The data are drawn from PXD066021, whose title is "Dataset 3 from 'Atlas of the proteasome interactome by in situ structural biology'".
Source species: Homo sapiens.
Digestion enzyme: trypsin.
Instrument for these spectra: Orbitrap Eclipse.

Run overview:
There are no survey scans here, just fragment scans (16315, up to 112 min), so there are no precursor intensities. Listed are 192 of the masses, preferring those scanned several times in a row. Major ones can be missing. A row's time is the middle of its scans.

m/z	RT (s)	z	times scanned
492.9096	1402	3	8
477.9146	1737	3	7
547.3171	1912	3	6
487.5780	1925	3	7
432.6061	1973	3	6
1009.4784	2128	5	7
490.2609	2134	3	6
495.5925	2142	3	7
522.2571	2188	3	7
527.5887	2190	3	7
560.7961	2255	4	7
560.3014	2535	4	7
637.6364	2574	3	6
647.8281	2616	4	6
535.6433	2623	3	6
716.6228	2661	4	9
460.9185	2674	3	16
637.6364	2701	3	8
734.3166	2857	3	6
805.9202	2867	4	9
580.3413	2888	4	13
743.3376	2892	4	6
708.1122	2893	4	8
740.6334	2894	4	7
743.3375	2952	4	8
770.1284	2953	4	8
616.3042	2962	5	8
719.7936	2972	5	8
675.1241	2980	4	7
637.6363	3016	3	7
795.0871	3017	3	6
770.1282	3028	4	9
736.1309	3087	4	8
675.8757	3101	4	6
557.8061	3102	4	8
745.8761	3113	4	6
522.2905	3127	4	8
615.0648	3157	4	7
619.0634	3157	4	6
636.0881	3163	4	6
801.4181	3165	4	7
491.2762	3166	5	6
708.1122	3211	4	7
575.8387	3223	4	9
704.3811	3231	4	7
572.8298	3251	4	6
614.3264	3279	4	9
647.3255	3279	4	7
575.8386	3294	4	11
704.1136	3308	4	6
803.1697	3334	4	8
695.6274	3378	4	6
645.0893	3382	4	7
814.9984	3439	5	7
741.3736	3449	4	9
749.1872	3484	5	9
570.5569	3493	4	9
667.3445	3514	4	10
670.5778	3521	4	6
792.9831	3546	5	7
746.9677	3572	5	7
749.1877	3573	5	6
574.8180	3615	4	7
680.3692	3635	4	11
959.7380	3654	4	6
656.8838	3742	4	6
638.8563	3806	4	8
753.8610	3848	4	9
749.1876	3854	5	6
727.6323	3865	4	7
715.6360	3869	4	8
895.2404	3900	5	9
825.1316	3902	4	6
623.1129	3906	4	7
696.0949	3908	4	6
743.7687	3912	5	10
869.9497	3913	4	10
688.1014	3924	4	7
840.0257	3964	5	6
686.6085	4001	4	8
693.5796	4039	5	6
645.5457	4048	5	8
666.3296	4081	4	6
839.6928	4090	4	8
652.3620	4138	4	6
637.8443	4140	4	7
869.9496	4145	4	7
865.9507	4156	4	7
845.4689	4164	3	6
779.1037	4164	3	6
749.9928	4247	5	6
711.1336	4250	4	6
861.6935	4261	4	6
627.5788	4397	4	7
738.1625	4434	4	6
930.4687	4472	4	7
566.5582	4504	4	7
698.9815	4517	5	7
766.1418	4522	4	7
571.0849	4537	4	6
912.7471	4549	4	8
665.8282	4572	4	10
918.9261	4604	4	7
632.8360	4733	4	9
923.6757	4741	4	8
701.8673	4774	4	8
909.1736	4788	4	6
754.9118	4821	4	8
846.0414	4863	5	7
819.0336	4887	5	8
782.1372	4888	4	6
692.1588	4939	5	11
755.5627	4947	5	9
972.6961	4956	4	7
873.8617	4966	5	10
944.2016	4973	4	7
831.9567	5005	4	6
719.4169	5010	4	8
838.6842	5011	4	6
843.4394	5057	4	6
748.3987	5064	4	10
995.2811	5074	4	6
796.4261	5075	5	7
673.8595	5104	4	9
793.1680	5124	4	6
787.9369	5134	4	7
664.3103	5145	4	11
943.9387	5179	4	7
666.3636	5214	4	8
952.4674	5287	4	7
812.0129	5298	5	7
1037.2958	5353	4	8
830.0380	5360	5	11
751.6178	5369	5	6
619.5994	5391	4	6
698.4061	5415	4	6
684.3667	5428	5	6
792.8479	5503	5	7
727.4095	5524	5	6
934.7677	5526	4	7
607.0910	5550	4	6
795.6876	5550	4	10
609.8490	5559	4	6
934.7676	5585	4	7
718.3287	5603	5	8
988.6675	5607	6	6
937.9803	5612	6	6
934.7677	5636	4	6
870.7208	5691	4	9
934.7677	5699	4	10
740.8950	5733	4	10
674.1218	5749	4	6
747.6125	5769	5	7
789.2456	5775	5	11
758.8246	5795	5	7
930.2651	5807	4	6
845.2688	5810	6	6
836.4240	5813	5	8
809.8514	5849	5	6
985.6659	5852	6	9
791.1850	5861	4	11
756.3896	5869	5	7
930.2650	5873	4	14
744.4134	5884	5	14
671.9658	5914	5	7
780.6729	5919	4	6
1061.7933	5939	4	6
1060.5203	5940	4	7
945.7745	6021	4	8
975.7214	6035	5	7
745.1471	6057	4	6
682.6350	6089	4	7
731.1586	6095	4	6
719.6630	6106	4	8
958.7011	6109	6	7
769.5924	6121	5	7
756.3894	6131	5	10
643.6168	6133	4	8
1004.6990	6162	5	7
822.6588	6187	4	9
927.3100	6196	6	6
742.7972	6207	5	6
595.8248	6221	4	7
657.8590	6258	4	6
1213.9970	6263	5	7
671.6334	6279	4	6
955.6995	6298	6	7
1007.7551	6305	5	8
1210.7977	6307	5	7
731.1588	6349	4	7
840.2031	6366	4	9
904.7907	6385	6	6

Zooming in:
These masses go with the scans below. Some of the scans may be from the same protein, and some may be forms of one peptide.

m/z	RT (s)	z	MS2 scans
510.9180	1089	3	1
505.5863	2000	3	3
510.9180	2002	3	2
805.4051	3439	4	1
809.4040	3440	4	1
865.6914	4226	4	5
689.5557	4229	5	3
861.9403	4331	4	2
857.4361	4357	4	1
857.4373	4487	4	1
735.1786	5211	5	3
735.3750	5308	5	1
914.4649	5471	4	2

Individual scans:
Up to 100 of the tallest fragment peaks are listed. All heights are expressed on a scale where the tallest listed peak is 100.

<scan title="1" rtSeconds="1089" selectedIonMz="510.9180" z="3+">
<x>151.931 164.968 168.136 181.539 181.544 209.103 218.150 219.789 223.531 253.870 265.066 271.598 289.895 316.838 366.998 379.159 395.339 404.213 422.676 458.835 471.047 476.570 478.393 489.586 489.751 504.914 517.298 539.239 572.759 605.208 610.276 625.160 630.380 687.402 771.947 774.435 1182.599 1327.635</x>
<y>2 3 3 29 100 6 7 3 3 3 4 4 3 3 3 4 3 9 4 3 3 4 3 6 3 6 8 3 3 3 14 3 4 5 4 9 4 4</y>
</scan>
Match: AHIGC[Carbamidomethyl]AM[Oxidation]SGLIADAK
Confidence: firm
Close rivals: none found
Fragment ions:
218.150: y2 +AK
404.213: y4 +AD
517.298: y5 +I
630.380: y6 +L
687.402: y7 +G
774.435: y8 +S
209.103: b2 +AH
539.239: b5 +IGC[Carbamidomethyl]
610.276: b6 +A
379.159: b7 2+ +M[Oxidation]
422.676: b8 2+ +S
489.586: precursor-CH4SO 3+
504.914: precursor-H2O 3+

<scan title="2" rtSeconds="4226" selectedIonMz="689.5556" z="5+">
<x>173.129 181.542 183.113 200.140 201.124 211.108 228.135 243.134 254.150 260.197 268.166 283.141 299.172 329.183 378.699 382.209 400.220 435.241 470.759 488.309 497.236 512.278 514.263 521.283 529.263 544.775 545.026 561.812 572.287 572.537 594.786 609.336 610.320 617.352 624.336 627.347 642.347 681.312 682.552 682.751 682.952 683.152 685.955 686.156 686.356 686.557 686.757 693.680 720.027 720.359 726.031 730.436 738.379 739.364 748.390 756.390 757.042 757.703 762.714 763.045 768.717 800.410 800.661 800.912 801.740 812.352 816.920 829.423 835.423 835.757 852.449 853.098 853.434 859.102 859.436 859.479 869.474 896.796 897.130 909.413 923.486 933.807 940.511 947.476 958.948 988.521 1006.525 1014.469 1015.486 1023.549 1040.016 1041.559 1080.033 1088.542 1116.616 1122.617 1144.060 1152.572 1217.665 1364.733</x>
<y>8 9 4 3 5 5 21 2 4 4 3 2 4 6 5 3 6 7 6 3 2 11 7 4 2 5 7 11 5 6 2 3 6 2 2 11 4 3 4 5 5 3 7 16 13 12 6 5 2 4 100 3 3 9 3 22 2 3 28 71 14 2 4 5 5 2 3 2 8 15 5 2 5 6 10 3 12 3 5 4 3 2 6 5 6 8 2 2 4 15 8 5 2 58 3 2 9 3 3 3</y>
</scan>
Match: LNATNIELATVQPGQNFHMFTKEELEEVIK
Confidence: firm
Close rivals: none found
Fragment ions:
260.197: y2 +IK
488.309: y4 +EV
617.352: y5 +E
730.436: y6 +L
859.479: y7 +E
988.521: y8 +E
1116.616: y9 +K
1217.665: y10 +T
609.336: y10 2+
1364.733: y11 +F
748.390: y12 2+ +M
816.920: y13 2+ +H
947.476: y15 2+ +NF
1040.016: y17 2+ +GQ
693.680: y17 3+
1088.542: y18 2+ +P
726.031: y18 3+
1152.572: y19 2+ +Q
768.717: y19 3+
801.740: y20 3+ +V
835.423: y21 3+ +T
859.102: y22 3+ +A
896.796: y23 3+ +L
228.135: b2 +LN
299.172: b3 +A
400.220: b4 +T
514.263: b5 +N
627.347: b6 +I
756.390: b7 +E
869.474: b8 +L
940.511: b9 +A
1041.559: b10 +T
1080.033: y18-NH3 2+
1144.060: y19-NH3 2+
211.108: b2-NH3
382.209: b4-H2O
497.236: b5-NH3
610.320: b6-NH3
738.379: b7-H2O
739.364: b7-NH3
852.449: b8-NH3
923.486: b9-NH3
1023.549: b10-H2O
1122.617: b11-H2O
200.140: a2
685.955: precursor-H2O 5+
686.156: precursor-NH3 5+
173.129: TV-CO internal
183.113: TV-H2O internal
201.124: TV internal
243.134: IE internal
283.141: QPG internal
329.183: TNI internal
681.312: PGQNFH internal
686.356: precursor-NH3 5+ isotope
686.557: precursor-NH3 5+ 2nd isotope
686.757: precursor-NH3 5+ 3rd isotope
835.757: y21 3+ isotope
859.436: y22 3+ isotope
897.130: y23 3+ isotope

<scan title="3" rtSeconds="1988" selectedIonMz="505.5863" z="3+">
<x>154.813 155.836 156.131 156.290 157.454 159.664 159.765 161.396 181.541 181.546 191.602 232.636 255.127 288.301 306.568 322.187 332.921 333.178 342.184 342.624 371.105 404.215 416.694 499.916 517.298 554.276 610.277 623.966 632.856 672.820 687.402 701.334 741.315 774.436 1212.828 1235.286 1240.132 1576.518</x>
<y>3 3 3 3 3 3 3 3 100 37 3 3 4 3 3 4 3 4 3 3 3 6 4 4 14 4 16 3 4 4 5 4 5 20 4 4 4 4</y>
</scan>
Compared with scan 1, this peptide measures about 16.00 Da lighter. Recurring here: scan 1's b6, y4, y5, y7 and y8.
Match: AHIGC[Carbamidomethyl]AMSGLIADAK
Confidence: firm
Close rivals: none found
Fragment ions:
333.178: y3 +DAK
404.215: y4 +A
517.298: y5 +I
687.402: y7 +GL
774.436: y8 +S
322.187: b3 +AHI
610.277: b6 +GC[Carbamidomethyl]A
741.315: b7 +M
499.916: precursor-NH3 3+

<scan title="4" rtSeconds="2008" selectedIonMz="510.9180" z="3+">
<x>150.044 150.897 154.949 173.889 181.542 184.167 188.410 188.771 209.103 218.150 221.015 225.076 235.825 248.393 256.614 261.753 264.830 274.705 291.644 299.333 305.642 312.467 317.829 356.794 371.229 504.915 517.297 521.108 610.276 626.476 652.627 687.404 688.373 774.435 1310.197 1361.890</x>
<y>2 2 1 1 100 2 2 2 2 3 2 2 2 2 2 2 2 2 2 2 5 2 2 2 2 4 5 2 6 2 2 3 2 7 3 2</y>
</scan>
Same precursor as scan 1, but 15 min later. Recurring here: that scan's b2, b6, y2, y5, y7 and y8.
Match: AHIGC[Carbamidomethyl]AM[Oxidation]SGLIADAK
Confidence: good
Close rivals: none found
Fragment ions:
218.150: y2 +AK
517.297: y5 +IAD
687.404: y7 +GL
774.435: y8 +S
209.103: b2 +AH
610.276: b6
305.642: b6 2+
504.915: precursor-H2O 3+

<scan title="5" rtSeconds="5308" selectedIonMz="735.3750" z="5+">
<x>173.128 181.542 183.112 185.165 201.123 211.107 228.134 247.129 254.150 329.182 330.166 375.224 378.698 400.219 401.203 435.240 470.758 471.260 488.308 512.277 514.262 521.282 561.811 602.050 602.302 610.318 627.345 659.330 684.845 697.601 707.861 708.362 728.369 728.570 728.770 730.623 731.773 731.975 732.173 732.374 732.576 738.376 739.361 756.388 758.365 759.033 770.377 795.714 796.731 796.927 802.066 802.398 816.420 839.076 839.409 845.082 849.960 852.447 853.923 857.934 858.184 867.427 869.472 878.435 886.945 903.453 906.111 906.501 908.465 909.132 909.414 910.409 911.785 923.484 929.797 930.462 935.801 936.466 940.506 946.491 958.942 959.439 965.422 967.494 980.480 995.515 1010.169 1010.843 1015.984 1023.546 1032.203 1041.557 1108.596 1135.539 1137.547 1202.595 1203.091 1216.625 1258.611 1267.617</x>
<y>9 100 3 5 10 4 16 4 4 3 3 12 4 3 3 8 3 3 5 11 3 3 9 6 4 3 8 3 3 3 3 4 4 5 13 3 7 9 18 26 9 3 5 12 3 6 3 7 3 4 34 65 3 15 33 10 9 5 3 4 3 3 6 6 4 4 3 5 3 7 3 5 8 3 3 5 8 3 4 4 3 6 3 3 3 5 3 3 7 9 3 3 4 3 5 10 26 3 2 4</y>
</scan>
Match: LNATNIELATVQPGQN[Deamidated]FHMFTKEELEEVIKDI
Confidence: tentative
Close rivals: LNATNIELATVQPGQ[Deamidated]NFHMFTKEELEEVIKDI, speculative; LNATNIELATVQ[Deamidated]PGQNFHMFTKEELEEVIKDI, speculative
These differ only in where the modification sits.
Fragment ions (best match):
247.129: y2 +DI
375.224: y3 +K
488.308: y4 +I
1216.625: y10
796.927: y13 2+ +FTK
1203.091: y20 2+
802.398: y20 3+
845.082: y21 3+ +Q
911.785: y23 3+ +TV
228.134: b2 +LN
400.219: b4 +AT
514.262: b5 +N
627.345: b6 +I
756.388: b7 +E
869.472: b8 +L
940.506: b9 +A
1041.557: b10 +T
471.260: y8-NH3 2+
853.923: y14-NH3 2+
1258.611: y21-NH3 2+
211.107: b2-NH3
610.318: b6-NH3
738.376: b7-H2O
739.361: b7-NH3
852.447: b8-NH3
923.484: b9-NH3
1023.546: b10-H2O
731.773: precursor-H2O 5+
731.975: precursor-NH3 5+
329.182: TNI internal
732.173: precursor-NH3 5+ isotope
732.374: precursor-NH3 5+ 2nd isotope
732.576: precursor-NH3 5+ 3rd isotope

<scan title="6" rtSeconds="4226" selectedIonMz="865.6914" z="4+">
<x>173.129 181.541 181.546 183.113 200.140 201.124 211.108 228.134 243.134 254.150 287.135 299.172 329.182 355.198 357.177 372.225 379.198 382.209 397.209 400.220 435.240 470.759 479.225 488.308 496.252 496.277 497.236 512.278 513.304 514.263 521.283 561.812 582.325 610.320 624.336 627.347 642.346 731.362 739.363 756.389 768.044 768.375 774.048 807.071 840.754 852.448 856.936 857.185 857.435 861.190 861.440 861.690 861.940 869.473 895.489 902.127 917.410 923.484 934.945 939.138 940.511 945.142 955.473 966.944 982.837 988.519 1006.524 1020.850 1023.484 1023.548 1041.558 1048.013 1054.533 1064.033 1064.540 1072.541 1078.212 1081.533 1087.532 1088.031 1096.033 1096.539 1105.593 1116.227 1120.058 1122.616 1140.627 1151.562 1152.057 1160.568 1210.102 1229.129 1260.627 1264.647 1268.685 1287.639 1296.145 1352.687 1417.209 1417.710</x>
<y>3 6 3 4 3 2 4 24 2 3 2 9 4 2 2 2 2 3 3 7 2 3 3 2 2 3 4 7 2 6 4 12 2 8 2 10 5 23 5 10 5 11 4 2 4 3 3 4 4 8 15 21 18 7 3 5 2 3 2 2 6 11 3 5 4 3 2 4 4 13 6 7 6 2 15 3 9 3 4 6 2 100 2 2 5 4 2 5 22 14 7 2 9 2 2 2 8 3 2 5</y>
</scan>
Against scan 2, the neutral mass is about 15.99 Da heavier. Recurring here: scan 2's b5, b6, b7, b8, b9, b10, y4 and y8. Shifted by that mass, divided by the ion's charge: that scan's y15 2+ to 955.473, y17 2+ to 1048.013, y18 2+ to 1096.539, y18 3+ to 731.362, y19 2+ to 1160.568.
Match: LNATNIELATVQPGQNFHM[Oxidation]FTKEELEEVIK
Confidence: firm
Close rivals: none found
Fragment ions:
488.308: y4
988.519: y8
955.473: y15 2+
1048.013: y17 2+ +GQ
1096.539: y18 2+ +P
731.362: y18 3+
1160.568: y19 2+ +Q
774.048: y19 3+
1210.102: y20 2+ +V
807.071: y20 3+
1260.627: y21 2+ +T
840.754: y21 3+
1296.145: y22 2+ +A
1352.687: y23 2+ +L
902.127: y23 3+
1417.209: y24 2+ +E
945.142: y24 3+
982.837: y25 3+ +I
1020.850: y26 3+ +N
1054.533: y27 3+ +T
1078.212: y28 3+ +A
1116.227: y29 3+ +N
228.134: b2 +LN
299.172: b3 +A
400.220: b4 +T
514.263: b5 +N
627.347: b6 +I
756.389: b7 +E
869.473: b8 +L
940.511: b9 +A
1041.558: b10 +T
1140.627: b11 +V
1268.685: b12 +Q
1064.540: y18-CH4SO 2+
1087.532: y18-H2O 2+
1088.031: y18-NH3 2+
1151.562: y19-H2O 2+
1152.057: y19-NH3 2+
1287.639: y22-NH3 2+
211.108: b2-NH3
382.209: b4-H2O
496.252: b5-H2O
497.236: b5-NH3
610.320: b6-NH3
739.363: b7-NH3
852.448: b8-NH3
923.484: b9-NH3
1023.548: b10-H2O
1122.616: b11-H2O
200.140: a2
372.225: a4
861.190: precursor-H2O 4+
861.440: precursor-NH3 4+
173.129: TV-CO internal
183.113: TV-H2O internal
201.124: TV internal
243.134: IE internal
287.135: NAT internal
329.182: TNI internal
357.177: NIE internal
861.690: precursor-NH3 4+ isotope
861.940: precursor-NH3 4+ 2nd isotope
1417.710: y24 2+ isotope

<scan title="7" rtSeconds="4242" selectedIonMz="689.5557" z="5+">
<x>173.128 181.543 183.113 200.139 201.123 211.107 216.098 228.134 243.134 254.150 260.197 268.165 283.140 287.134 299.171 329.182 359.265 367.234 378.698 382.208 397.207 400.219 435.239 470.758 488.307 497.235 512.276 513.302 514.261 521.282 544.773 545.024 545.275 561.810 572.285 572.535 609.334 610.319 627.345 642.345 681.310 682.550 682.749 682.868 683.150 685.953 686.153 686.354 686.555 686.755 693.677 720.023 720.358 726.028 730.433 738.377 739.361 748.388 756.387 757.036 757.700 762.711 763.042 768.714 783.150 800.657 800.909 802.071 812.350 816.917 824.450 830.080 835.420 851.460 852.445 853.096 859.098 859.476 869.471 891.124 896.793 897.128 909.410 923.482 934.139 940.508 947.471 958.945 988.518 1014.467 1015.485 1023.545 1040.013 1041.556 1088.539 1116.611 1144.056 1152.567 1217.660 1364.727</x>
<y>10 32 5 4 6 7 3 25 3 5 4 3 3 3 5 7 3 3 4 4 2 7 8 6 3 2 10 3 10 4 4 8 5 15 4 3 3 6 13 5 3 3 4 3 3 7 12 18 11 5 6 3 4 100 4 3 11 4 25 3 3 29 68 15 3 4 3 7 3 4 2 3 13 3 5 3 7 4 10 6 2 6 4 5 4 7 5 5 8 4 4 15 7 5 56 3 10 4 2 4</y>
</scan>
Same precursor as scan 2 and at about the same time. The peaks in common include scan 2's y17 3+, y18 2+, y18 3+, y19 2+, y19 3+, y21 3+, y22 3+ and y23 3+.
Match: LNATNIELATVQPGQNFHMFTKEELEEVIK
Confidence: firm
Close rivals: none found
Fragment ions:
260.197: y2 +IK
359.265: y3 +V
488.307: y4 +E
730.433: y6 +LE
859.476: y7 +E
988.518: y8 +E
1116.611: y9 +K
1217.660: y10 +T
609.334: y10 2+
1364.727: y11 +F
682.868: y11 2+
748.388: y12 2+ +M
816.917: y13 2+ +H
947.471: y15 2+ +NF
1040.013: y17 2+ +GQ
693.677: y17 3+
1088.539: y18 2+ +P
726.028: y18 3+
1152.567: y19 2+ +Q
768.714: y19 3+
835.420: y21 3+ +TV
859.098: y22 3+ +A
896.793: y23 3+ +L
228.134: b2 +LN
299.171: b3 +A
400.219: b4 +T
514.261: b5 +N
627.345: b6 +I
756.387: b7 +E
869.471: b8 +L
940.508: b9 +A
1041.556: b10 +T
1144.056: y19-NH3 2+
211.107: b2-NH3
382.208: b4-H2O
497.235: b5-NH3
610.319: b6-NH3
738.377: b7-H2O
739.361: b7-NH3
851.460: b8-H2O
852.445: b8-NH3
923.482: b9-NH3
1023.545: b10-H2O
200.139: a2
685.953: precursor-H2O 5+
686.153: precursor-NH3 5+
173.128: TV-CO internal
183.113: TV-H2O internal
201.123: TV internal
216.098: TN internal
243.134: IE internal
283.140: QPG internal
287.134: NAT internal
329.182: TNI internal
681.310: PGQNFH internal
686.354: precursor-NH3 5+ isotope
686.555: precursor-NH3 5+ 2nd isotope
686.755: precursor-NH3 5+ 3rd isotope
897.128: y23 3+ isotope

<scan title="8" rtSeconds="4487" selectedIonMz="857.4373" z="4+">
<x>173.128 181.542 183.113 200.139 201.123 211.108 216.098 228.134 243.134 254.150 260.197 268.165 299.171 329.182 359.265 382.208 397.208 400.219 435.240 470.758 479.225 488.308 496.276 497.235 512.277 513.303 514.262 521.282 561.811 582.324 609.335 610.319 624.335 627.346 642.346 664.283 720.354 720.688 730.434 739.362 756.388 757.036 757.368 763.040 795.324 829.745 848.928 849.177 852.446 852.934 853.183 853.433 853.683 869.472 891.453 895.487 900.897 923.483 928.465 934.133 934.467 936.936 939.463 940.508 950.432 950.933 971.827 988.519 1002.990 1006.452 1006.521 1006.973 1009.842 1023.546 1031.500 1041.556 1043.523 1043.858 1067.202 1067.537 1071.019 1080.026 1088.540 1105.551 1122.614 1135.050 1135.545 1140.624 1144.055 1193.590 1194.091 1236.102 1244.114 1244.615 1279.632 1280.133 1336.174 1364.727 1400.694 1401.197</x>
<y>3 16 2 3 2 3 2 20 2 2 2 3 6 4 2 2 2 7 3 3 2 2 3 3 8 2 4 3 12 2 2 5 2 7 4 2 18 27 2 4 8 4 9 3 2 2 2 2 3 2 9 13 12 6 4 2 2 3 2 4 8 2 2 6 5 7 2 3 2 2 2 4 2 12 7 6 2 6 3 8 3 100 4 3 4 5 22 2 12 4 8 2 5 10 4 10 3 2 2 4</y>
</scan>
Relative to scan 2, the neutral mass is about 17.02 Da lighter. The peaks in common include scan 2's b9, b10, y2, y4, y6, y8, y10 2+ and y11. Moved by the same mass, divided by the ion's charge: that scan's y17 2+ to 1031.500, y18 2+ to 1080.026, y18 3+ to 720.354, y19 2+ to 1144.055, y19 3+ to 763.040.
Match: LNATNIELATVQPGQN[Ammonia-loss]FHMFTKEELEEVIK
Confidence: tentative
Close rivals: LNATNIELATVQPGQ[Ammonia-loss]NFHMFTKEELEEVIK, speculative
These differ only in where the modification sits.
Fragment ions (best match):
260.197: y2 +IK
359.265: y3 +V
488.308: y4 +E
730.434: y6 +LE
988.519: y8 +EE
609.335: y10 2+ +TK
1364.727: y11 +F
1002.990: y16 2+
1031.500: y17 2+ +G
1080.026: y18 2+ +P
720.354: y18 3+
1144.055: y19 2+ +Q
763.040: y19 3+
1193.590: y20 2+ +V
1244.114: y21 2+ +T
829.745: y21 3+
1279.632: y22 2+ +A
1336.174: y23 2+ +L
1400.694: y24 2+ +E
934.133: y24 3+
971.827: y25 3+ +I
1009.842: y26 3+ +N
1043.523: y27 3+ +T
1067.202: y28 3+ +A
228.134: b2 +LN
299.171: b3 +A
400.219: b4 +T
514.262: b5 +N
627.346: b6 +I
756.388: b7 +E
869.472: b8 +L
940.508: b9 +A
1041.556: b10 +T
1140.624: b11 +V
1071.019: y18-H2O 2+
1135.050: y19-H2O 2+
1135.545: y19-NH3 2+
211.108: b2-NH3
382.208: b4-H2O
497.235: b5-NH3
610.319: b6-NH3
739.362: b7-NH3
852.446: b8-NH3
923.483: b9-NH3
1023.546: b10-H2O
1122.614: b11-H2O
200.139: a2
852.934: precursor-H2O 4+
853.183: precursor-NH3 4+
173.128: TV-CO internal
183.113: TV-H2O internal
201.123: TV internal
216.098: TN internal
243.134: IE internal
329.182: TNI internal
664.283: PGQN[Ammonia-loss]FH internal
720.688: y18 3+ isotope
853.433: precursor-NH3 4+ isotope
853.683: precursor-NH3 4+ 2nd isotope
934.467: y24 3+ isotope
1043.858: y27 3+ isotope
1067.537: y28 3+ isotope
1194.091: y20 2+ isotope
1244.615: y21 2+ isotope
1280.133: y22 2+ isotope
1401.197: y24 2+ isotope

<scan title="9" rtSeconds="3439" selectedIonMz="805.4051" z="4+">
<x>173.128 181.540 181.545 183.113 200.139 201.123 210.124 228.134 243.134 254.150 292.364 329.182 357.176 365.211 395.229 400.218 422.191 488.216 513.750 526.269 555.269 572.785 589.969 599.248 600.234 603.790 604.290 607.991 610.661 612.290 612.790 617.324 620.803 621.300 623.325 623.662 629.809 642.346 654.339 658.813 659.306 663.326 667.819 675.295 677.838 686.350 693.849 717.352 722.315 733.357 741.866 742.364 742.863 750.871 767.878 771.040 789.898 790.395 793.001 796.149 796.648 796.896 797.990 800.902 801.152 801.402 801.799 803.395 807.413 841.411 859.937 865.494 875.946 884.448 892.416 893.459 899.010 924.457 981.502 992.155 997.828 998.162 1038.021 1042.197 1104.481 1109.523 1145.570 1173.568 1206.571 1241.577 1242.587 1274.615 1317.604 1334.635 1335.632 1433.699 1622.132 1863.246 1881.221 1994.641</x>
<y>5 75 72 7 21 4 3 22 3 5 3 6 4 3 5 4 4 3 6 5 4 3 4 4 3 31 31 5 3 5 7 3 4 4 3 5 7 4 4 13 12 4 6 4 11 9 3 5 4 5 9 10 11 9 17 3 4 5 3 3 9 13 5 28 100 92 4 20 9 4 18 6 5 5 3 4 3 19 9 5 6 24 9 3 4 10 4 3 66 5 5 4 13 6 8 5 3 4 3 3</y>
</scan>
Match: QVMEEKLNATNIELATVQPGQNFHMFTK
Confidence: firm
Close rivals: none found
Fragment ions:
395.229: y3 +FTK
526.269: y4 +M
663.326: y5 +H
1109.523: y9
555.269: y9 2+
1206.571: y10 +P
603.790: y10 2+
1334.635: y11 +Q
667.819: y11 2+
1433.699: y12 +V
717.352: y12 2+
767.878: y13 2+ +T
803.395: y14 2+ +A
859.937: y15 2+ +L
654.339: y17 3+ +IE
1038.021: y18 2+ +N
997.828: y26 3+
228.134: b2 +QV
488.216: b4 +ME
572.785: b10 2+
629.809: b11 2+ +N
686.350: b12 2+ +I
750.871: b13 2+ +E
807.413: b14 2+ +L
893.459: b16 2+ +AT
1317.604: y11-NH3
658.813: y11-H2O 2+
659.306: y11-NH3 2+
210.124: b2-H2O
599.248: b5-H2O
600.234: b5-NH3
841.411: b7-NH3
513.750: b9-NH3 2+
1241.577: b11-NH3
620.803: b11-H2O 2+
621.300: b11-NH3 2+
677.838: b12-NH3 2+
741.866: b13-H2O 2+
742.364: b13-NH3 2+
884.448: b16-H2O 2+
200.139: a2
800.902: precursor-H2O 4+
801.152: precursor-NH3 4+
173.128: TV-CO internal
183.113: TV-H2O internal
201.123: TV internal
243.134: IE internal
329.182: TNI internal
357.176: NIE internal
400.218: LNAT internal
604.290: y10 2+ isotope
742.863: b13-NH3 2+ isotope
801.402: precursor-NH3 4+ isotope
1242.587: b11-NH3 isotope
1335.632: y11 isotope

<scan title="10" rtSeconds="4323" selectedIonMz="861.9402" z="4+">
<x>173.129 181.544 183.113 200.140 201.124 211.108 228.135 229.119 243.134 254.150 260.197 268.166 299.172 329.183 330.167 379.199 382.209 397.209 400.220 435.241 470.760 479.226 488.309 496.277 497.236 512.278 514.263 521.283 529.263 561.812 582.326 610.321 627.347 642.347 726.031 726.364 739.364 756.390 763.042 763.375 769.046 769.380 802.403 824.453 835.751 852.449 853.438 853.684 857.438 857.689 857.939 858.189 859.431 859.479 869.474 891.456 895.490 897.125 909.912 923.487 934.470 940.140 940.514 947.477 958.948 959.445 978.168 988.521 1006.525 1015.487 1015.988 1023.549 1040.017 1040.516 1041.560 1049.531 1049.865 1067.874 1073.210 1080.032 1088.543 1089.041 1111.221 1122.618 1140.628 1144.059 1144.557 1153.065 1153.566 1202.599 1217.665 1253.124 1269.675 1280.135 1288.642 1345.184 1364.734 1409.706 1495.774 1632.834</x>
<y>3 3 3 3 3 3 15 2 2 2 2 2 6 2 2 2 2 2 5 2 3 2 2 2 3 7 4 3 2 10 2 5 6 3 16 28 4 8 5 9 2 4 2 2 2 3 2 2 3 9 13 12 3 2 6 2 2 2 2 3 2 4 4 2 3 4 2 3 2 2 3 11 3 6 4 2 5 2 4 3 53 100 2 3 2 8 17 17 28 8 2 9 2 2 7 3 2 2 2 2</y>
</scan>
Against scan 7, this peptide measures about 0.99 Da heavier. Shared peaks include that scan's y7, y8, y10, y11, y15 2+, y17 2+, y18 2+ and y18 3+. Shifted by that mass, divided by the ion's charge: that scan's y19 2+ to 1153.065, y19 3+ to 769.046, y21 3+ to 835.751, y22 3+ to 859.431, y23 3+ to 897.125.
Match: LNATNIELATVQ[Deamidated]PGQNFHMFTKEELEEVIK
Confidence: good
Close rivals: LNATNIELATVQPGQ[Deamidated]NFHMFTKEELEEVIK, speculative
These differ only in where the modification sits.
Fragment ions (best match):
260.197: y2 +IK
488.309: y4 +EV
859.479: y7 +ELE
988.521: y8 +E
1217.665: y10 +TK
1364.734: y11 +F
1495.774: y12 +M
1632.834: y13 +H
947.477: y15 2+ +NF
1040.017: y17 2+ +GQ
1088.543: y18 2+ +P
726.031: y18 3+
1153.065: y19 2+ +Q[Deamidated]
769.046: y19 3+
1202.599: y20 2+ +V
1253.124: y21 2+ +T
835.751: y21 3+
1288.642: y22 2+ +A
859.431: y22 3+
1345.184: y23 2+ +L
897.125: y23 3+
1409.706: y24 2+ +E
940.140: y24 3+
1049.531: y27 3+ +TNI
1073.210: y28 3+ +A
1111.221: y29 3+ +N
228.135: b2 +LN
299.172: b3 +A
400.220: b4 +T
514.263: b5 +N
627.347: b6 +I
756.390: b7 +E
869.474: b8 +L
940.514: b9 +A
1041.560: b10 +T
1140.628: b11 +V
1269.675: b12 +Q[Deamidated]
1080.032: y18-NH3 2+
1144.059: y19-H2O 2+
1144.557: y19-NH3 2+
1280.135: y22-NH3 2+
211.108: b2-NH3
382.209: b4-H2O
497.236: b5-NH3
610.321: b6-NH3
739.364: b7-NH3
852.449: b8-NH3
923.487: b9-NH3
1023.549: b10-H2O
1122.618: b11-H2O
200.140: a2
857.438: precursor-H2O 4+
857.689: precursor-NH3 4+
173.129: TV-CO internal
183.113: TV-H2O internal
201.124: TV internal
229.119: VQ[Deamidated] internal
243.134: IE internal
329.183: TNI internal
330.167: TVQ[Deamidated] internal
726.364: y18 3+ isotope
769.380: y19 3+ isotope
857.939: precursor-NH3 4+ isotope
858.189: precursor-NH3 4+ 2nd isotope
1040.516: y17 2+ isotope
1049.865: y27 3+ isotope
1089.041: y18 2+ isotope
1153.566: y19 2+ isotope

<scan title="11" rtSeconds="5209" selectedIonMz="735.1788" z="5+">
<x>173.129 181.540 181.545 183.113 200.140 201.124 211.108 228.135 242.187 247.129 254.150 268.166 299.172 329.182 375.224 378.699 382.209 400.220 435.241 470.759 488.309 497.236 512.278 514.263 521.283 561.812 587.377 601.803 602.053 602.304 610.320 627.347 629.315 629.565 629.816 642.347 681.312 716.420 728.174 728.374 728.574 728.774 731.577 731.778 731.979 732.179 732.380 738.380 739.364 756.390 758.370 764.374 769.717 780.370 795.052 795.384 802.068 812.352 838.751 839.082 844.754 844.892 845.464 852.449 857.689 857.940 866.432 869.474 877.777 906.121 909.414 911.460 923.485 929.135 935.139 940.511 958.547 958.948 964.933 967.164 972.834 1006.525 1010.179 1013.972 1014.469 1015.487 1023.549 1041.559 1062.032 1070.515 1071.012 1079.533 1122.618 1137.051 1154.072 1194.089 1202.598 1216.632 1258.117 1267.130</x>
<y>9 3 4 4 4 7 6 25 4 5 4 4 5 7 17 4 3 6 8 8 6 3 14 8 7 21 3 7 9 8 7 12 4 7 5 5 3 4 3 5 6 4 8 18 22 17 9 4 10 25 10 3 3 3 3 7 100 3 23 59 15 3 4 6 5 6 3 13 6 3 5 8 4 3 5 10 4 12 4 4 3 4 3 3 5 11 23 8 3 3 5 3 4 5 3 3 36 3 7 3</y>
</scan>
Against scan 7, the neutral mass is about 228.12 Da heavier. Recurring here: scan 7's b3, b4, b5, b6, b7, b8, b9 and b10. Shifted by that mass: that scan's y2 to 488.309 (y4 here), y3 to 587.377 (y5 here), y4 to 716.420 (y6 here), y6 to 958.547 (y8 here), y8 to 1216.632 (y10 here).
Match: LNATNIELATVQPGQNFHMFTKEELEEVIKDI
Confidence: firm
Close rivals: none found
Fragment ions:
247.129: y2 +DI
375.224: y3 +K
488.309: y4 +I
587.377: y5 +V
716.420: y6 +E
845.464: y7 +E
958.547: y8 +L
1216.632: y10 +EE
1154.072: y19 2+
769.717: y19 3+
1202.598: y20 2+ +P
802.068: y20 3+
844.754: y21 3+ +Q
877.777: y22 3+ +V
911.460: y23 3+ +T
935.139: y24 3+ +A
972.834: y25 3+ +L
228.135: b2 +LN
299.172: b3 +A
400.220: b4 +T
514.263: b5 +N
627.347: b6 +I
756.390: b7 +E
869.474: b8 +L
940.511: b9 +A
1041.559: b10 +T
1194.089: y20-NH3 2+
1258.117: y21-NH3 2+
211.108: b2-NH3
382.209: b4-H2O
497.236: b5-NH3
610.320: b6-NH3
738.380: b7-H2O
739.364: b7-NH3
852.449: b8-NH3
923.485: b9-NH3
1023.549: b10-H2O
1122.618: b11-H2O
200.140: a2
731.577: precursor-H2O 5+
731.778: precursor-NH3 5+
173.129: TV-CO internal
183.113: TV-H2O internal
201.124: TV internal
242.187: IK internal
329.182: TNI internal
681.312: PGQNFH internal
731.979: precursor-NH3 5+ isotope
732.179: precursor-NH3 5+ 2nd isotope
732.380: precursor-NH3 5+ 3rd isotope

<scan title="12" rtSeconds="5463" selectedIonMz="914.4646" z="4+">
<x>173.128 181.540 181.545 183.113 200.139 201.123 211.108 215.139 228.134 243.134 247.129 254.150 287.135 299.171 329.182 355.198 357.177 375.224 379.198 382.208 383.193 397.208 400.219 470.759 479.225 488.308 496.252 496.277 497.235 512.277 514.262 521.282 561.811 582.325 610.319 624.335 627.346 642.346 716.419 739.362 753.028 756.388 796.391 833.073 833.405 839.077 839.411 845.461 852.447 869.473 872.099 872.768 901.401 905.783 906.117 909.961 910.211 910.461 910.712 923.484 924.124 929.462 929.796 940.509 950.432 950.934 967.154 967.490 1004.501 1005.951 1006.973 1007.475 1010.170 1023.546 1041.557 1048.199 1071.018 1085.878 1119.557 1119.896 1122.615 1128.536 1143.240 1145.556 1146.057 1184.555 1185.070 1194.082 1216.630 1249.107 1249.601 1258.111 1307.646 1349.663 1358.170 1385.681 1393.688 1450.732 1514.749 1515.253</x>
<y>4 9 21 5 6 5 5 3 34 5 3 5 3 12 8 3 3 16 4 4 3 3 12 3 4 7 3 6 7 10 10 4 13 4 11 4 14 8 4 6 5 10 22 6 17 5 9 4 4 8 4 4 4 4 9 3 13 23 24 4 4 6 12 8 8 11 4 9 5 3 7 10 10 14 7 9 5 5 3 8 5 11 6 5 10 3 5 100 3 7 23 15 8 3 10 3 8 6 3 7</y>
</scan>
Against scan 11, the neutral mass is about 17.03 Da lighter. Recurring here: that scan's b9, b10, y2, y3, y4, y6, y7 and y10. Moved by the same mass, divided by the ion's charge: scan 11's y19 2+ to 1145.556, y20 2+ to 1194.082, y20 3+ to 796.391, y21 3+ to 839.077, y22 3+ to 872.099.
Match: LNATNIELATVQPGQN[Ammonia-loss]FHMFTKEELEEVIKDI
Confidence: tentative
Close rivals: LNATNIELATVQPGQ[Ammonia-loss]NFHMFTKEELEEVIKDI, speculative
These differ only in where the modification sits.
Fragment ions (best match):
247.129: y2 +DI
375.224: y3 +K
488.308: y4 +I
716.419: y6 +EV
845.461: y7 +E
1216.630: y10 +EEL
1004.501: y16 2+
1145.556: y19 2+ +GQN[Ammonia-loss]
1194.082: y20 2+ +P
796.391: y20 3+
1258.111: y21 2+ +Q
839.077: y21 3+
1307.646: y22 2+ +V
872.099: y22 3+
1358.170: y23 2+ +T
905.783: y23 3+
1393.688: y24 2+ +A
929.462: y24 3+
967.154: y25 3+ +L
1514.749: y26 2+ +E
1010.170: y26 3+
1085.878: y28 3+ +NI
1119.557: y29 3+ +T
1143.240: y30 3+ +A
228.134: b2 +LN
299.171: b3 +A
400.219: b4 +T
514.262: b5 +N
627.346: b6 +I
756.388: b7 +E
869.473: b8 +L
940.509: b9 +A
1041.557: b10 +T
1185.070: y20-H2O 2+
1249.107: y21-H2O 2+
1249.601: y21-NH3 2+
1349.663: y23-NH3 2+
211.108: b2-NH3
382.208: b4-H2O
383.193: b4-NH3
496.252: b5-H2O
497.235: b5-NH3
610.319: b6-NH3
739.362: b7-NH3
852.447: b8-NH3
923.484: b9-NH3
1023.546: b10-H2O
1122.615: b11-H2O
200.139: a2
909.961: precursor-H2O 4+
910.211: precursor-NH3 4+
173.128: TV-CO internal
183.113: TV-H2O internal
201.123: TV internal
215.139: IE-CO internal
243.134: IE internal
287.135: NAT internal
329.182: TNI internal
357.177: NIE internal
839.411: y21 3+ isotope
906.117: y23 3+ isotope
910.461: precursor-NH3 4+ isotope
910.712: precursor-NH3 4+ 2nd isotope
929.796: y24 3+ isotope
967.490: y25 3+ isotope
1119.896: y29 3+ isotope
1146.057: y19 2+ isotope
1515.253: y26 2+ isotope

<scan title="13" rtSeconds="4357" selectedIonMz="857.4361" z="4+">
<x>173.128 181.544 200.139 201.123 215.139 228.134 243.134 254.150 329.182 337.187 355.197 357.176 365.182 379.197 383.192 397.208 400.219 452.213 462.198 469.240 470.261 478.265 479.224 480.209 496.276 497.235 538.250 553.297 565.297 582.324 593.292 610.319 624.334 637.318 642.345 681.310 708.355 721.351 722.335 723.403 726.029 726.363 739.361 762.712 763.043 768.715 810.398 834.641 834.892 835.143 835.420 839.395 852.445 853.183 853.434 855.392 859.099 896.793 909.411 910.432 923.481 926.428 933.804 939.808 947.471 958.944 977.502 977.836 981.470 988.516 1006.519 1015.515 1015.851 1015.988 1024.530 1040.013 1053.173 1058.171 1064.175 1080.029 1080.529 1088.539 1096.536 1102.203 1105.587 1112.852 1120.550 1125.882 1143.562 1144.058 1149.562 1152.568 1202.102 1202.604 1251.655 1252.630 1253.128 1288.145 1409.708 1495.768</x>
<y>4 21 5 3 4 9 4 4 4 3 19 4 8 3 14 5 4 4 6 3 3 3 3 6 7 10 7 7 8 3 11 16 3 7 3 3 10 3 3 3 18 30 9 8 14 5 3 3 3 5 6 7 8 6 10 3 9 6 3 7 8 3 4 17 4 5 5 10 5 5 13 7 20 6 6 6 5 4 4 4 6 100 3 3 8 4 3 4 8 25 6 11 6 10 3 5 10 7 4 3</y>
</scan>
Match: LNATN[Ammonia-loss]IELATVQPGQNFHMFTKEELEEVIK
Confidence: speculative
Close rivals: LN[Ammonia-loss]ATNIELATVQPGQNFHMFTKEELEEVIK, speculative
These differ only in where the modification sits.
Fragment ions (best match):
988.516: y8
1495.768: y12
947.471: y15 2+ +NFH
1040.013: y17 2+ +GQ
1088.539: y18 2+ +P
726.029: y18 3+
1152.568: y19 2+ +Q
768.715: y19 3+
1202.102: y20 2+ +V
1252.630: y21 2+ +T
835.420: y21 3+
1288.145: y22 2+ +A
859.099: y22 3+
896.793: y23 3+ +L
939.808: y24 3+ +E
977.502: y25 3+ +I
228.134: b2 +LN
400.219: b4 +AT
497.235: b5 +N[Ammonia-loss]
610.319: b6 +I
739.361: b7 +E
852.445: b8 +L
923.481: b9 +A
1024.530: b10 +T
1251.655: b12 +VQ
1080.029: y18-NH3 2+
1143.562: y19-H2O 2+
1144.058: y19-NH3 2+
383.192: b4-NH3
479.224: b5-H2O
480.209: b5-NH3
593.292: b6-NH3
721.351: b7-H2O
722.335: b7-NH3
1006.519: b10-H2O
1105.587: b11-H2O
1096.536: b20-H2O 2+
200.139: a2
469.240: a5
582.324: a6
853.183: precursor-NH3 4+
173.128: TV-CO internal
201.123: TV internal
215.139: IE-CO internal
243.134: IE internal
329.182: TVQ internal
681.310: PGQNFH internal
726.363: y18 3+ isotope
853.434: precursor-NH3 4+ isotope
977.836: y25 3+ isotope
1080.529: y18-NH3 2+ isotope
1202.604: y20 2+ isotope
1253.128: y21 2+ isotope

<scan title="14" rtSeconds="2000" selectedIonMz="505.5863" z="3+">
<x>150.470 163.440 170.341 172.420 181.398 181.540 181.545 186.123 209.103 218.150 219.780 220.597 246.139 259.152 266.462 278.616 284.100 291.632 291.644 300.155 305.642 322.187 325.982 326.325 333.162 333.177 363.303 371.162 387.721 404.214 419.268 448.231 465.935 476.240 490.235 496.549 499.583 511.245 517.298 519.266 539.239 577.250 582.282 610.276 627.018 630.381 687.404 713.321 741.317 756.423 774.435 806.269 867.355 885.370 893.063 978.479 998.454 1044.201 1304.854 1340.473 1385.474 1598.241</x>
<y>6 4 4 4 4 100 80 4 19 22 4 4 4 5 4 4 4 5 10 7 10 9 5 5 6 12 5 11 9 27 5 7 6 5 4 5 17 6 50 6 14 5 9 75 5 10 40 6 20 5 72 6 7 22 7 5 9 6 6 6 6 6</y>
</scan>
The same precursor as scan 3 and at about the same time. Shared peaks include that scan's b3, b6, b7, y3, y4, y5, y7 and y8.
Match: AHIGC[Carbamidomethyl]AMSGLIADAK
Confidence: firm
Close rivals: none found
Fragment ions:
218.150: y2 +AK
333.177: y3 +D
404.214: y4 +A
517.298: y5 +I
259.152: y5 2+
630.381: y6 +L
687.404: y7 +G
774.435: y8 +S
387.721: y8 2+
209.103: b2 +AH
322.187: b3 +I
539.239: b5 +GC[Carbamidomethyl]
610.276: b6 +A
305.642: b6 2+
741.317: b7 +M
371.162: b7 2+
885.370: b9 +SG
998.454: b10 +L
756.423: y8-H2O
867.355: b9-H2O
511.245: a5
582.282: a6
713.321: a7
499.583: precursor-H2O 3+
300.155: IAD internal

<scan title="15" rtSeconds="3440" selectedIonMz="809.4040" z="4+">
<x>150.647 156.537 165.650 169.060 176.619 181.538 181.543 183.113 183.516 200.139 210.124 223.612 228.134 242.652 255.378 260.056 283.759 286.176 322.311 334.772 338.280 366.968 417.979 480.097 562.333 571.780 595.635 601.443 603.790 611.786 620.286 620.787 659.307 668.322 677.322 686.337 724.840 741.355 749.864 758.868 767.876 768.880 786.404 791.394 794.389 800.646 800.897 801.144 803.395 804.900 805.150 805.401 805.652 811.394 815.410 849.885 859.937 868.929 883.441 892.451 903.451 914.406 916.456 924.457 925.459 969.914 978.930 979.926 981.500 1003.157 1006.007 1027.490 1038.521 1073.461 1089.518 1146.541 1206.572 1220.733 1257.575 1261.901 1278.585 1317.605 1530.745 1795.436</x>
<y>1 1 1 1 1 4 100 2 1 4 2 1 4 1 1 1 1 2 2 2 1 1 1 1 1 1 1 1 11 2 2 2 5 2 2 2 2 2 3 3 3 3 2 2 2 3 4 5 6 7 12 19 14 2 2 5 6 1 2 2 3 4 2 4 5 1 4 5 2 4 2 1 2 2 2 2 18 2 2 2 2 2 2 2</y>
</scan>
Compared with scan 9, the neutral mass is about 16.00 Da heavier. Shared peaks include scan 9's b2, y10, y10 2+, y13 2+, y14 2+ and y15 2+. Moved by the same mass, divided by the ion's charge: scan 9's b13 2+ to 758.868, b14 2+ to 815.410, y26 3+ to 1003.157.
Match: QVM[Oxidation]EEKLNATNIELATVQPGQNFHMFTK
Confidence: tentative
Close rivals: none found
Fragment ions:
1206.572: y10
603.790: y10 2+
767.876: y13 2+ +TVQ
803.395: y14 2+ +A
859.937: y15 2+ +L
1003.157: y26 3+
228.134: b2 +QV
758.868: b13 2+
815.410: b14 2+ +L
1317.605: y11-NH3
659.307: y11-NH3 2+
794.389: y14-H2O 2+
210.124: b2-H2O
571.780: b10-H2O 2+
1257.575: b11-NH3
749.864: b13-H2O 2+
892.451: b16-H2O 2+
1006.007: b18-H2O 2+
200.139: a2
804.900: precursor-H2O 4+
805.150: precursor-NH3 4+
286.176: LAT internal
805.401: precursor-NH3 4+ isotope
805.652: precursor-NH3 4+ 2nd isotope

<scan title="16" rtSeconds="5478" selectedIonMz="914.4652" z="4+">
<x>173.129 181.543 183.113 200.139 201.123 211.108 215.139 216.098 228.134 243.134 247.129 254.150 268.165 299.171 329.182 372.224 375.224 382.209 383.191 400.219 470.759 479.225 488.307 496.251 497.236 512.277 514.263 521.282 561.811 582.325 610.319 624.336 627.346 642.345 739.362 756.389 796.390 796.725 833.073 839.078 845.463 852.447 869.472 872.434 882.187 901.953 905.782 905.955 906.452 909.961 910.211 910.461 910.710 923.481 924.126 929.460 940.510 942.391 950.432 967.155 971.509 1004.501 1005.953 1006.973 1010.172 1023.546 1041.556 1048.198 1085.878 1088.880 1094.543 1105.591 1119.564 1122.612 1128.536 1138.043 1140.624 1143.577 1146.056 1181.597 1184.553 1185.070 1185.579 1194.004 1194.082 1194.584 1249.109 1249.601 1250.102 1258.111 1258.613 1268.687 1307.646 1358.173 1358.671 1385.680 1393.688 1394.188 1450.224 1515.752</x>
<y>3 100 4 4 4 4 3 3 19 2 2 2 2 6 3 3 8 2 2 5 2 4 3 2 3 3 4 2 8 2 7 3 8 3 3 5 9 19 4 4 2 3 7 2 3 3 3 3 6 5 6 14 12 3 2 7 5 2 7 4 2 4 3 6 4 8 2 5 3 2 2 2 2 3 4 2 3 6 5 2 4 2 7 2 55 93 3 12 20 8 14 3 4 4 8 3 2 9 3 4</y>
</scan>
Match: LNATNIELATVQPGQN[Ammonia-loss]FHMFTKEELEEVIKDI
Confidence: tentative
Close rivals: LNATNIELATVQPGQ[Ammonia-loss]NFHMFTKEELEEVIKDI, speculative
These differ only in where the modification sits.
Fragment ions (best match):
247.129: y2 +DI
375.224: y3 +K
488.307: y4 +I
845.463: y7 +EEV
1004.501: y16 2+
1194.082: y20 2+
796.390: y20 3+
1258.111: y21 2+ +Q
839.078: y21 3+
1307.646: y22 2+ +V
1358.173: y23 2+ +T
905.782: y23 3+
1393.688: y24 2+ +A
929.460: y24 3+
1450.224: y25 2+ +L
967.155: y25 3+
1010.172: y26 3+ +E
1085.878: y28 3+ +NI
1119.564: y29 3+ +T
228.134: b2 +LN
299.171: b3 +A
400.219: b4 +T
514.263: b5 +N
627.346: b6 +I
756.389: b7 +E
869.472: b8 +L
940.510: b9 +A
1041.556: b10 +T
1140.624: b11 +V
1268.687: b12 +Q
1185.070: y20-H2O 2+
1185.579: y20-NH3 2+
1249.109: y21-H2O 2+
1249.601: y21-NH3 2+
211.108: b2-NH3
382.209: b4-H2O
383.191: b4-NH3
496.251: b5-H2O
497.236: b5-NH3
610.319: b6-NH3
739.362: b7-NH3
852.447: b8-NH3
923.481: b9-NH3
1023.546: b10-H2O
1122.612: b11-H2O
200.139: a2
372.224: a4
909.961: precursor-H2O 4+
910.211: precursor-NH3 4+
329.182: TNI internal
796.725: y20 3+ isotope
910.461: precursor-NH3 4+ isotope
910.710: precursor-NH3 4+ 2nd isotope
1194.584: y20 2+ isotope
1250.102: y21-NH3 2+ isotope
1258.613: y21 2+ isotope
1358.671: y23 2+ isotope

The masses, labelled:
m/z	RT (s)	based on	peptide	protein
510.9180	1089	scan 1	AHIGC[Carbamidomethyl]AM[Oxidation]SGLIADAK	PSMA5
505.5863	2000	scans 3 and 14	AHIGC[Carbamidomethyl]AMSGLIADAK	PSMA5
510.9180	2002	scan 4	AHIGC[Carbamidomethyl]AM[Oxidation]SGLIADAK	PSMA5
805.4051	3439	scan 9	QVMEEKLNATNIELATVQPGQNFHMFTK	PSMA5
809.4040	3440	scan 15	QVM[Oxidation]EEKLNATNIELATVQPGQNFHMFTK (uncertain)	PSMA5, if the peptide is right
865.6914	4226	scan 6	LNATNIELATVQPGQNFHM[Oxidation]FTKEELEEVIK	PSMA5
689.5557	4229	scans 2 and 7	LNATNIELATVQPGQNFHMFTKEELEEVIK	PSMA5
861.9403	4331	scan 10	LNATNIELATVQ[Deamidated]PGQNFHMFTKEELEEVIK (site uncertain)	PSMA5
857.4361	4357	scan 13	LNATN[Ammonia-loss]IELATVQPGQNFHMFTKEELEEVIK (only a guess)	PSMA5, if the peptide is right
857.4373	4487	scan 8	LNATNIELATVQPGQN[Ammonia-loss]FHMFTKEELEEVIK (uncertain)	PSMA5, if the peptide is right
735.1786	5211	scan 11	LNATNIELATVQPGQNFHMFTKEELEEVIKDI	PSMA5
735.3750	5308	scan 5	LNATNIELATVQPGQN[Deamidated]FHMFTKEELEEVIKDI (site uncertain)	PSMA5
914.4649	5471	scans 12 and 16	LNATNIELATVQPGQN[Ammonia-loss]FHMFTKEELEEVIKDI (uncertain)	PSMA5, if the peptide is right

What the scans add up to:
- Scans 1, 2, 3, 4, 5, 6, 7, 9, 10, 11 and 14: 4 peptides of Proteasome subunit alpha type-5 (PSMA5, P28066). These scans cover residues 72-86 and 204-241 of its 241 residues. Scans 8, 12, 13, 15 and 16 may belong here too.